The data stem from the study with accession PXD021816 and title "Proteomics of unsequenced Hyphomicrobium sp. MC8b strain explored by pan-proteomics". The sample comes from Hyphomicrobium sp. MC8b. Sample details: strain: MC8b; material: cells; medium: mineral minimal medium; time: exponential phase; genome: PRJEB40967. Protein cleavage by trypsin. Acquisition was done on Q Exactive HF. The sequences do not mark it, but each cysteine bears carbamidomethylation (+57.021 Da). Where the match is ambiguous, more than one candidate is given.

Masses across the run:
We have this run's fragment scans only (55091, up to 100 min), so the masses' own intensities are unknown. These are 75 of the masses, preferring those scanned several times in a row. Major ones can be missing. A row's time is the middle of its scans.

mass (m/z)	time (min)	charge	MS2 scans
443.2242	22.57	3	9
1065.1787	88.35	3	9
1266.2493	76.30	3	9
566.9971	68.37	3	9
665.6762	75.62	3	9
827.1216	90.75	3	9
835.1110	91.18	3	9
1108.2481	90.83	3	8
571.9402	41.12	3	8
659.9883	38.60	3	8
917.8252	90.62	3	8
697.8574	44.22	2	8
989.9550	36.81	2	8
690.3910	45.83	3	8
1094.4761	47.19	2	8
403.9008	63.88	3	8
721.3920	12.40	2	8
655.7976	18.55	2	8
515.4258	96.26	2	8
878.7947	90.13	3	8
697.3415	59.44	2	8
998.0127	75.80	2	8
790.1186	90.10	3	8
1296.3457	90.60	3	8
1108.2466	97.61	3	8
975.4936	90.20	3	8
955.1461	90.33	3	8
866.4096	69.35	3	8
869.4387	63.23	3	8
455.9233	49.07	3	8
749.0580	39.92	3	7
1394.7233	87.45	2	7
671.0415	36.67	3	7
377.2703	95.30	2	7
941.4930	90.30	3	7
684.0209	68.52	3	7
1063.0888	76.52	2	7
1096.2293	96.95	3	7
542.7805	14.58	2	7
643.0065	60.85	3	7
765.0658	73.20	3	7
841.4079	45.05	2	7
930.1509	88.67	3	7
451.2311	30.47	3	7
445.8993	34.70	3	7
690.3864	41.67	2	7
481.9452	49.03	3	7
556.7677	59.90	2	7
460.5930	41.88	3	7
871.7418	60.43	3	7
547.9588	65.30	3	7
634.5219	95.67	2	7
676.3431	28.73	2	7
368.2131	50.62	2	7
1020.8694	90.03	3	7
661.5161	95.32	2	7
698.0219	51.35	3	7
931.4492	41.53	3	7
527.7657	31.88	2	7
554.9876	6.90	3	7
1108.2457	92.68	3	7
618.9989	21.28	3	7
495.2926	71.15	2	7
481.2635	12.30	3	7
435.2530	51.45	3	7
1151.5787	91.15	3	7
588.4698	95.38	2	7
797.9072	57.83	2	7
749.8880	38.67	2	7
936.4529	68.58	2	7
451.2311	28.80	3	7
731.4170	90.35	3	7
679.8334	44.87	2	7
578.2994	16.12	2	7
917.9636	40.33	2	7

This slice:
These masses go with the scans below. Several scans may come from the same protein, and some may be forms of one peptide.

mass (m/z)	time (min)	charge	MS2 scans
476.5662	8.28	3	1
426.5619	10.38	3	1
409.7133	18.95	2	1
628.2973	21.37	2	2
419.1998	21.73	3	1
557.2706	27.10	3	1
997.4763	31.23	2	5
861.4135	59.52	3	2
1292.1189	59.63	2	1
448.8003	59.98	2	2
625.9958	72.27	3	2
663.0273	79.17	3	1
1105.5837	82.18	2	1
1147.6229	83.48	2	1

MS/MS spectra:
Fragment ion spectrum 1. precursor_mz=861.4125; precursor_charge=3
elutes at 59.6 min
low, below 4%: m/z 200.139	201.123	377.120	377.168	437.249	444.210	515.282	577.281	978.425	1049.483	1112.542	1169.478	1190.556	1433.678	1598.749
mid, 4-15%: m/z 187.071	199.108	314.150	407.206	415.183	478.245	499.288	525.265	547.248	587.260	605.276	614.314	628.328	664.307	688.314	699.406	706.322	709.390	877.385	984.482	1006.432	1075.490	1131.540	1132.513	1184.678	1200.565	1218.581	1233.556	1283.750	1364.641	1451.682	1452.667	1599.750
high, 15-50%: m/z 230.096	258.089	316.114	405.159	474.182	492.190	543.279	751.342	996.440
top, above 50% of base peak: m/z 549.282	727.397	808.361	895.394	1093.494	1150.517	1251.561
First choice: LAKGEEVPCFSLTGPTSGSDAATMR
Confidence in the match: almost certain, 99%
Source protein: Acyl-coenzyme A dehydrogenase (SAMN04488557_4122, A0A1I7NWQ1, Hyphomicrobium facile)
Assigned peaks: 407.21 [y3], 478.25 [y4], 549.28 [y5], 664.31 [y6], 751.34 [y7], 808.36 [y8], 895.39 [y9], 996.44 [y10], 1093.49 [y11], 547.25 [y11^2+], 1150.52 [y12], 1251.56 [y13], 1364.64 [y14], 1451.68 [y15], 1598.75 [y16], 499.29 [b5], 628.33 [b6], 727.40 [b7], 984.48 [b9], 1131.54 [b10], 1218.58 [b11], 877.39 [y9-H2O], 978.43 [y10-H2O], 1075.49 [y11-H2O], 1132.51 [y12-H2O], 1233.56 [y13-H2O], 1433.68 [y15-H2O], 1190.56 [y23-H2O^2+], 709.39 [b7-H2O], 1200.57 [b11-H2O], 699.41 [a7], 187.07 [int. GE], 199.11 [int. PT], 200.14 [int. AK], 201.12 [int. SL], 230.10 [int. PC-CO], 258.09 [int. PC], 316.11 [int. GEE], 405.16 [int. PCF], 415.18 [int. GEEV], 444.21 [int. KGEE], 492.19 [int. PCFS], 605.28 [int. PCFSL], 706.32 [int. PCFSLT], 1599.75 [y16 M+1]

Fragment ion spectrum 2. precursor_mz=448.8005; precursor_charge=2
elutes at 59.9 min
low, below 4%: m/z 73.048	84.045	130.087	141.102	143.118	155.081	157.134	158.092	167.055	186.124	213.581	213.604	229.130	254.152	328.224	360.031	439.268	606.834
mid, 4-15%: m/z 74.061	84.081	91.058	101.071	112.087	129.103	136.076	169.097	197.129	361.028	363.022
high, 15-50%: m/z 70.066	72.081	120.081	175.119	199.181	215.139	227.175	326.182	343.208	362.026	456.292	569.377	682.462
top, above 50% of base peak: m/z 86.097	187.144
First choice: TLILIPAR
Confidence in the match: almost certain, 99%
Source protein: 3-deoxy-manno-octulosonate cytidylyltransferase (kdsB, A0A1I7MVK2, Hyphomicrobium facile)
Assigned peaks: 175.12 [y1], 343.21 [y3], 456.29 [y4], 569.38 [y5], 682.46 [y6], 215.14 [b2], 328.22 [b3], 158.09 [y1-NH3], 229.13 [y2-NH3], 326.18 [y3-NH3], 439.27 [y4-NH3], 197.13 [b2-H2O], 74.06 [a1], 187.14 [a2], 141.10 [int. PA-CO], 169.10 [int. PA], 199.18 [int. LI-CO], 227.18 [int. LI], 70.07 [immonium P], 86.10 [immonium L/I], 112.09 [immonium R-NH3]

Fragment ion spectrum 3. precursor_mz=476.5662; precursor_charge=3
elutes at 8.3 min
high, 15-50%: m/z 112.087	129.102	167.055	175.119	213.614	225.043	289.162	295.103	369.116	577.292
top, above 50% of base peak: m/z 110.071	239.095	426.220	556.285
First choice: RAVNDAM(+15.99)DIHGGR
Confidence in the match: more likely than not, 80%
Source protein: Acyl-coenzyme A dehydrogenase (SAMN04488557_4122, A0A1I7NWQ1, Hyphomicrobium facile), if the peptide is right
Assigned peaks: 175.12 [y1], 289.16 [y3], 426.22 [y4], 213.61 [y4^2+], 556.29 [b5], 110.07 [immonium H], 112.09 [immonium R-NH3]

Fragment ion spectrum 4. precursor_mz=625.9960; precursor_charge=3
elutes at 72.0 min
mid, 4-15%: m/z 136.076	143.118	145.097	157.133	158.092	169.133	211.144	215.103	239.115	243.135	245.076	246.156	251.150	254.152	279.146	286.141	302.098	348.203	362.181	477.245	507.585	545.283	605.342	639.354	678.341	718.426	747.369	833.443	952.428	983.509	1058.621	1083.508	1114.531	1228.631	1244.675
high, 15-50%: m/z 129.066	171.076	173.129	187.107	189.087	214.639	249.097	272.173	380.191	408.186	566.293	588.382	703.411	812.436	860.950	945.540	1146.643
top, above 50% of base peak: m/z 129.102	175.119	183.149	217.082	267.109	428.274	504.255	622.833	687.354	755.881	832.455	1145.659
First choice: no peptide assigned

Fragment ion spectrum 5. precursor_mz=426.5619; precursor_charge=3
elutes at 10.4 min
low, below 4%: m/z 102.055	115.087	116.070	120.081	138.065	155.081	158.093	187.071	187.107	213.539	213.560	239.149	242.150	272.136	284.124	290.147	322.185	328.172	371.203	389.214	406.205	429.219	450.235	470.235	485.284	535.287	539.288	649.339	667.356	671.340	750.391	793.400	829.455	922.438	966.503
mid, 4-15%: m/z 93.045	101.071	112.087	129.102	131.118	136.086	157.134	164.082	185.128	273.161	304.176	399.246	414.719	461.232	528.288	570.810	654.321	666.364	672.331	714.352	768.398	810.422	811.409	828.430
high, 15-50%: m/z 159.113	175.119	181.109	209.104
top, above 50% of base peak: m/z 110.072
First choice: HALQPGEVRDR
Confidence in the match: almost certain, 99%
Source protein: a variant or close relative of Acyl-coenzyme A dehydrogenase (SAMN04488557_4122, A0A1I7NWQ1, Hyphomicrobium facile)
Assigned peaks: 175.12 [y1], 290.15 [y2], 273.16 [y4^2+], 828.43 [y7], 414.72 [y7^2+], 535.29 [y9^2+], 570.81 [y10^2+], 209.10 [b2], 322.19 [b3], 158.09 [y1-NH3], 272.14 [y2-H2O], 429.22 [y3-NH3], 528.29 [y4-NH3], 714.35 [y6-NH3], 810.42 [y7-H2O], 811.41 [y7-NH3], 406.21 [y7-NH3^2+], 470.24 [y8-NH3^2+], 304.18 [b3-H2O], 181.11 [a2], 155.08 [int. PG], 157.13 [int. AL-CO], 185.13 [int. AL], 187.07 [int. GE], 242.15 [int. LQ], 284.12 [int. PGE], 371.20 [int. VRD], 654.32 [int. PGEVRD], 101.07 [immonium Q], 102.06 [immonium E], 110.07 [immonium H], 112.09 [immonium R-NH3]

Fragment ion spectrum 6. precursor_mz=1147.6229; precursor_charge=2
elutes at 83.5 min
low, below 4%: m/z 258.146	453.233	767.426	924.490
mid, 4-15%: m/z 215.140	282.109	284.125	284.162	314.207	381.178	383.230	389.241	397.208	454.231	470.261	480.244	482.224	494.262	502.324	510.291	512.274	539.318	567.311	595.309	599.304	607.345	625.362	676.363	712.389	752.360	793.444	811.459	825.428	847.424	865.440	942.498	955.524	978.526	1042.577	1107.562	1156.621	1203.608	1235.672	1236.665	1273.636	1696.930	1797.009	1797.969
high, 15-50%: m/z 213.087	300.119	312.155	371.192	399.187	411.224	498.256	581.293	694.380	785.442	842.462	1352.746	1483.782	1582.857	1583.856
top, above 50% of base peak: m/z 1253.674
First choice: SPDVVTIVMVPNSLGPGELIEK
Confidence in the match: almost certain, 99%
Source protein: Acyl-coenzyme A dehydrogenase (SAMN04488557_4122, A0A1I7NWQ1, Hyphomicrobium facile)
Assigned peaks: 389.24 [y3], 502.32 [y4], 785.44 [y7], 842.46 [y8], 1042.58 [y10], 1156.62 [y11], 1253.67 [y12], 1352.75 [y13], 1483.78 [y14], 1582.86 [y15], 300.12 [b3], 399.19 [b4], 498.26 [b5], 599.30 [b6], 712.39 [b7], 811.46 [b8], 942.50 [b9], 258.15 [y2-H2O], 767.43 [y7-H2O], 1235.67 [y12-H2O], 282.11 [b3-H2O], 381.18 [b4-H2O], 480.24 [b5-H2O], 581.29 [b6-H2O], 694.38 [b7-H2O], 793.44 [b8-H2O], 924.49 [b9-H2O], 371.19 [a4], 470.26 [a5], 213.09 [int. PD], 215.14 [int. TI], 284.13 [int. PGE], 312.16 [int. PDV], 314.21 [int. VTI], 397.21 [int. PGEL], 411.22 [int. PDVV], 510.29 [int. PGELI], 512.27 [int. PDVVT], 1236.67 [y12-H2O M+1], 1583.86 [y15 M+1]

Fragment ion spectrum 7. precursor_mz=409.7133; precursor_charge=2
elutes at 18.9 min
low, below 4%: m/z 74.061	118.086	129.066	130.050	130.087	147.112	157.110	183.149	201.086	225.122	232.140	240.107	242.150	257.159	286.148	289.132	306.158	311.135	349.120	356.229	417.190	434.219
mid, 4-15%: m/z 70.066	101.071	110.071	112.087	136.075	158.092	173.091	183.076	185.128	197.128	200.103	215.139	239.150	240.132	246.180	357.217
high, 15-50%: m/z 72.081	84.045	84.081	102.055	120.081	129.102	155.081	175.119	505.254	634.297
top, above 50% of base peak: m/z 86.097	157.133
First choice: ALEAQMR
Confidence in the match: highly likely, 85%
Source protein: 3-deoxy-manno-octulosonate cytidylyltransferase (kdsB, A0A1I7MVK2, Hyphomicrobium facile)
Assigned peaks: 175.12 [y1], 306.16 [y2], 434.22 [y3], 505.25 [y4], 634.30 [y5], 185.13 [b2], 157.11 [y1-H2O], 158.09 [y1-NH3], 289.13 [y2-NH3], 417.19 [y3-NH3], 157.13 [a2], 173.09 [int. EA-CO], 183.08 [int. EA-H2O], 200.10 [int. AQ], 201.09 [int. EA], 84.05 [immonium E-H2O], 86.10 [immonium L/I], 101.07 [immonium Q], 102.06 [immonium E], 112.09 [immonium R-NH3]

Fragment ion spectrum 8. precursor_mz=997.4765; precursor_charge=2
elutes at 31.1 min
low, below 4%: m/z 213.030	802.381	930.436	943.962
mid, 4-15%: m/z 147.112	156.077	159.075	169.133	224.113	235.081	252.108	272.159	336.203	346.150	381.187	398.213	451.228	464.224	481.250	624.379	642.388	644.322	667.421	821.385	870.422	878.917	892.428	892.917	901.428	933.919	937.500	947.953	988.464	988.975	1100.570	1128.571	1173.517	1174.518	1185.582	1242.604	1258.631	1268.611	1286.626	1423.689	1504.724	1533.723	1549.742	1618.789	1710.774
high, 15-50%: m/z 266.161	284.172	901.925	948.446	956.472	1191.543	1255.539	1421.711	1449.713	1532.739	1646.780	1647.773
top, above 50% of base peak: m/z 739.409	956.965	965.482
First choice: TGLPVRDPEYGTRMDHK plus a sodium ion in place of a proton (+21.982 Da), site not determined
Confidence in the match: highly likely, 90%
Assigned peaks: 147.11 [y1], 284.17 [y2], 1255.54 [y10], 159.08 [b2], 272.16 [b3], 624.38 [b6], 739.41 [b7], 1128.57 [b10], 1185.58 [b11], 1286.63 [b12], 1710.77 [b15], 266.16 [y2-H2O], 1268.61 [b12-H2O], 1100.57 [a10], 1258.63 [a12], 988.46 [precursor-H2O^2+], 988.98 [precursor-NH3^2+]

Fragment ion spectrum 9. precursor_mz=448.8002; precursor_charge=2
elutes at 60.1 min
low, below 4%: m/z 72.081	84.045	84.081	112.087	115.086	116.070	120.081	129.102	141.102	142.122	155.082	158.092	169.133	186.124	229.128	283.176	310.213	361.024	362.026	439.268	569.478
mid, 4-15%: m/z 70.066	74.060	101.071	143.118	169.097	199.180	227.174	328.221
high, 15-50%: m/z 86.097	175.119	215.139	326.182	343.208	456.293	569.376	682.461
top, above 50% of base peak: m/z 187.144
Same precursor as scan 2 and at about the same time. Shared peaks include that scan's b2, b3, y1, y3, y4, y5 and y6.
First choice: TLILIPAR
Confidence in the match: almost certain, 99%
Source protein: 3-deoxy-manno-octulosonate cytidylyltransferase (kdsB, A0A1I7MVK2, Hyphomicrobium facile)
Assigned peaks: 175.12 [y1], 343.21 [y3], 456.29 [y4], 569.38 [y5], 682.46 [y6], 215.14 [b2], 328.22 [b3], 158.09 [y1-NH3], 229.13 [y2-NH3], 326.18 [y3-NH3], 439.27 [y4-NH3], 310.21 [b3-H2O], 74.06 [a1], 187.14 [a2], 141.10 [int. PA-CO], 169.10 [int. PA], 199.18 [int. LI-CO], 227.17 [int. LI], 70.07 [immonium P], 86.10 [immonium L/I], 112.09 [immonium R-NH3]

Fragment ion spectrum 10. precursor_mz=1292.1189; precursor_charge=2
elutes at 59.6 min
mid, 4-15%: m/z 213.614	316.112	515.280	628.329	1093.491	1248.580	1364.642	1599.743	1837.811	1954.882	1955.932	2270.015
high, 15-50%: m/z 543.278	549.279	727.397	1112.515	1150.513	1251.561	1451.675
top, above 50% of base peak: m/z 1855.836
First choice: LAKGEEVPCFSLTGPTSGSDAATMR at M+1
Confidence in the match: highly likely, 90%
Source protein: Acyl-coenzyme A dehydrogenase (SAMN04488557_4122, A0A1I7NWQ1, Hyphomicrobium facile)
Assigned peaks: 549.28 [y5], 1093.49 [y11], 1150.51 [y12], 1251.56 [y13], 1364.64 [y14], 1451.68 [y15], 1855.84 [y18], 1954.88 [y19], 2270.02 [y22], 628.33 [b6], 727.40 [b7], 1837.81 [y18-H2O], 316.11 [int. GEE]

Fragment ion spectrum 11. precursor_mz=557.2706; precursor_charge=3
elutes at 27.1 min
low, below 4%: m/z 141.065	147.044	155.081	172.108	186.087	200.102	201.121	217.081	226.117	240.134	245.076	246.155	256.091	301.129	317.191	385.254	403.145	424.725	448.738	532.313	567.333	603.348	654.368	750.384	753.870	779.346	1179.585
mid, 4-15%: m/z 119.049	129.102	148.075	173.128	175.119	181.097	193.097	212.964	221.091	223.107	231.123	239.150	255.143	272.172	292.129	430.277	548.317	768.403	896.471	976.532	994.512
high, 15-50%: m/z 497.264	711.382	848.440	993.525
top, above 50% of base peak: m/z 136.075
First choice: YGTDEQKHYYLPR
Confidence in the match: almost certain, 99%
Source protein: Acyl-coenzyme A dehydrogenase (SAMN04488557_4122, A0A1I7NWQ1, Hyphomicrobium facile)
Assigned peaks: 175.12 [y1], 272.17 [y2], 385.25 [y3], 548.32 [y4], 711.38 [y5], 848.44 [y6], 424.73 [y6^2+], 976.53 [y7], 753.87 [y12^2+], 221.09 [b2], 255.14 [y2-NH3], 193.10 [a2], 217.08 [int. TD], 245.08 [int. DE], 301.13 [int. HY], 403.15 [int. GTDE], 136.08 [immonium Y]
Probably mixed in: ISYQGEPGANSHLAAR [z=3] - 201.12 [b2], 246.16 [y2], 317.19 [y3], 430.28 [y4], 567.33 [y5], 654.37 [y6], 896.47 [y9], 993.53 [y10], 1179.59 [y12]

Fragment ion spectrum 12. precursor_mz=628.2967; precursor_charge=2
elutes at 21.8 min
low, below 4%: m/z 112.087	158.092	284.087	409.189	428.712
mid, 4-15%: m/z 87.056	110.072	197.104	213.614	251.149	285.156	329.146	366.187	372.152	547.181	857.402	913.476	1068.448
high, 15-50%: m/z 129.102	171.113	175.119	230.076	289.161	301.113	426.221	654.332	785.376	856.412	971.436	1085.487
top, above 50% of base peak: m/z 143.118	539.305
First choice: AVNDAMDIHGGR
Confidence in the match: almost certain, 99%
Source protein: Acyl-coenzyme A dehydrogenase (SAMN04488557_4122, A0A1I7NWQ1, Hyphomicrobium facile)
Assigned peaks: 175.12 [y1], 289.16 [y3], 426.22 [y4], 539.31 [y5], 654.33 [y6], 785.38 [y7], 856.41 [y8], 428.71 [y8^2+], 971.44 [y9], 1085.49 [y10], 171.11 [b2], 285.16 [b3], 158.09 [y1-NH3], 409.19 [y4-NH3], 1068.45 [y10-NH3], 143.12 [a2], 230.08 [int. ND], 251.15 [int. IH], 301.11 [int. NDA], 329.15 [int. VND], 87.06 [immonium N], 110.07 [immonium H], 112.09 [immonium R-NH3]

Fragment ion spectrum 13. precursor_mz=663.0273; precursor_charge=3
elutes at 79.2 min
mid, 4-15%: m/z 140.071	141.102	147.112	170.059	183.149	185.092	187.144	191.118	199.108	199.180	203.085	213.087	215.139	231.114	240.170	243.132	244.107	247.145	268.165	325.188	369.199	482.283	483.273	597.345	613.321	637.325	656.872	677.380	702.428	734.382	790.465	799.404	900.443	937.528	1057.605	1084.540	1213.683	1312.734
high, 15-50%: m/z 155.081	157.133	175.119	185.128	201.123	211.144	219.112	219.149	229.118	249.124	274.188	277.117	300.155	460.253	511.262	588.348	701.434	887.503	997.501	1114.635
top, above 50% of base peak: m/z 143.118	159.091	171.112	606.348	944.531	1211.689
First choice: GLEFVETPGLGWIKGEVR
Confidence in the match: almost certain, 99%
Source protein: Imidazole glycerol phosphate synthase subunit HisH (hisH, A0A1I7NT07, Hyphomicrobium facile)
Assigned peaks: 175.12 [y1], 274.19 [y2], 460.25 [y4], 588.35 [y5], 701.43 [y6], 887.50 [y7], 944.53 [y8], 1057.61 [y9], 1114.64 [y10], 1211.69 [y11], 606.35 [y11^2+], 1312.73 [y12], 656.87 [y12^2+], 171.11 [b2], 300.16 [b3], 597.35 [y11-H2O^2+], 143.12 [a2], 155.08 [int. PG], 199.11 [int. TP], 201.12 [int. VE-CO], 215.14 [int. LE-CO], 219.15 [int. FV-CO], 229.12 [int. VE], 243.13 [int. LE], 244.11 [int. GW], 247.15 [int. FV], 249.12 [int. EF-CO], 268.17 [int. PGL], 277.12 [int. EF], 325.19 [int. PGLG], 159.09 [immonium W]

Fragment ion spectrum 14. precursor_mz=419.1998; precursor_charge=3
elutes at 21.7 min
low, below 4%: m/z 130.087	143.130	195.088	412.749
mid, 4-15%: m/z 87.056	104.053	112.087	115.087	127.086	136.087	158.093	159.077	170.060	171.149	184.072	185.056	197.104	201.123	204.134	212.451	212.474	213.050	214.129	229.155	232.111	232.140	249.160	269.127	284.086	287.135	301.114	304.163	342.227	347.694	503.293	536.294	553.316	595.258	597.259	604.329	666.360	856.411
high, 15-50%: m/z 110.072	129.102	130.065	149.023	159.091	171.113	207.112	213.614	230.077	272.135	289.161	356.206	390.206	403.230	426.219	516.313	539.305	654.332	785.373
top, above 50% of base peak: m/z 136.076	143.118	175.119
The same neutral mass as scan 12, in a different charge state and at about the same time. Recurring here: that scan's b2, y1, y3, y4, y5, y6, y7 and y8.
First choice: AVNDAMDIHGGR
Confidence in the match: almost certain, 99%
Source protein: Acyl-coenzyme A dehydrogenase (SAMN04488557_4122, A0A1I7NWQ1, Hyphomicrobium facile)
Assigned peaks: 175.12 [y1], 232.14 [y2], 289.16 [y3], 426.22 [y4], 213.61 [y4^2+], 539.31 [y5], 654.33 [y6], 785.37 [y7], 856.41 [y8], 171.11 [b2], 158.09 [y1-NH3], 272.14 [y3-NH3], 143.12 [a2], 195.09 [int. HG], 230.08 [int. ND], 301.11 [int. NDA], 87.06 [immonium N], 104.05 [immonium M], 110.07 [immonium H], 112.09 [immonium R-NH3]
Probably mixed in: GRKPNWLVER [z=3] - 214.13 [b2], 304.16 [y2], 342.23 [b3], 403.23 [y3], 516.31 [y4], 553.32 [b5]

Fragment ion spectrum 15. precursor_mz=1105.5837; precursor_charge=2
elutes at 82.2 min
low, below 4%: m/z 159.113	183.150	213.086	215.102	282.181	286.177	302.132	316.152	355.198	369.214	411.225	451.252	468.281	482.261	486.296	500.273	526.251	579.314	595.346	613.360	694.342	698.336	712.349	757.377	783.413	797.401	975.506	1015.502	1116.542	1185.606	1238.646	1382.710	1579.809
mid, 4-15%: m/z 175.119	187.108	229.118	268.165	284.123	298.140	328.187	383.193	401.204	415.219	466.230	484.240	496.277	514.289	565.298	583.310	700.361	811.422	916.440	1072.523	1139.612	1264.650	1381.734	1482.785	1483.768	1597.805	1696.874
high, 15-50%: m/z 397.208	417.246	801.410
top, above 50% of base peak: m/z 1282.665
First choice: IDVAIVDTVPLGVDTPADLER at M+2
Confidence in the match: highly likely, 90%
Source protein: 3-deoxy-manno-octulosonate cytidylyltransferase (kdsB, A0A1I7MVK2, Hyphomicrobium facile)
Assigned peaks: 175.12 [y1], 417.25 [y3], 700.36 [y6], 801.41 [y7], 916.44 [y8], 1015.50 [y9], 1072.52 [y10], 1185.61 [y11], 1282.67 [y12], 1381.73 [y13], 1482.79 [y14], 1597.81 [y15], 1696.87 [y16], 229.12 [b2], 328.19 [b3], 1264.65 [y12-H2O], 1579.81 [y15-H2O], 187.11 [int. DV-CO], 215.10 [int. DV], 268.17 [int. PLG], 284.12 [int. PAD], 298.14 [int. VDT-H2O], 316.15 [int. VDT], 397.21 [int. PADL], 415.22 [int. VDTV], 482.26 [int. PLGVD], 526.25 [int. PADLE], 583.31 [int. PLGVDT]

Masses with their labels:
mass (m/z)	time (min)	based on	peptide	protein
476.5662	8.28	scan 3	RAVNDAM(+15.99)DIHGGR (uncertain)	Acyl-coenzyme A dehydrogenase (A0A1I7NWQ1), if the peptide is right
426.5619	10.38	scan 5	HALQPGEVRDR	a variant or close relative of Acyl-coenzyme A dehydrogenase (A0A1I7NWQ1)
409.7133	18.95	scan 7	ALEAQMR	kdsB
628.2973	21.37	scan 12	AVNDAMDIHGGR	Acyl-coenzyme A dehydrogenase (A0A1I7NWQ1)
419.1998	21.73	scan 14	AVNDAMDIHGGR	Acyl-coenzyme A dehydrogenase (A0A1I7NWQ1)
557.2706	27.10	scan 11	YGTDEQKHYYLPR	Acyl-coenzyme A dehydrogenase (A0A1I7NWQ1)
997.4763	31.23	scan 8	TGLPVRDPEYGTRMDHK plus a sodium ion in place of a proton (+21.982 Da), site not determined	-
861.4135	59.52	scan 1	LAKGEEVPCFSLTGPTSGSDAATMR	Acyl-coenzyme A dehydrogenase (A0A1I7NWQ1)
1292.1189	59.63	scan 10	LAKGEEVPCFSLTGPTSGSDAATMR at M+1	Acyl-coenzyme A dehydrogenase (A0A1I7NWQ1)
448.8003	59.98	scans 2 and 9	TLILIPAR	kdsB
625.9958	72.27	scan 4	unassigned	-
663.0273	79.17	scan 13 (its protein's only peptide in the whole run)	GLEFVETPGLGWIKGEVR	hisH (rests on one peptide)
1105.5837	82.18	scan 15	IDVAIVDTVPLGVDTPADLER at M+2	kdsB
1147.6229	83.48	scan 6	SPDVVTIVMVPNSLGPGELIEK	Acyl-coenzyme A dehydrogenase (A0A1I7NWQ1)

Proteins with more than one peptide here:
- Scans 1, 5, 6, 10, 11, 12 and 14: 5 peptides of Acyl-coenzyme A dehydrogenase (SAMN04488557_4122, A0A1I7NWQ1, Hyphomicrobium facile) or of its close relatives. Scan 3 may belong here too.
- Scans 2, 7, 9 and 15: 3 peptides of 3-deoxy-manno-octulosonate cytidylyltransferase (kdsB, A0A1I7MVK2, Hyphomicrobium facile). These scans cover residues 5-12 and 210-237 of its 244 residues.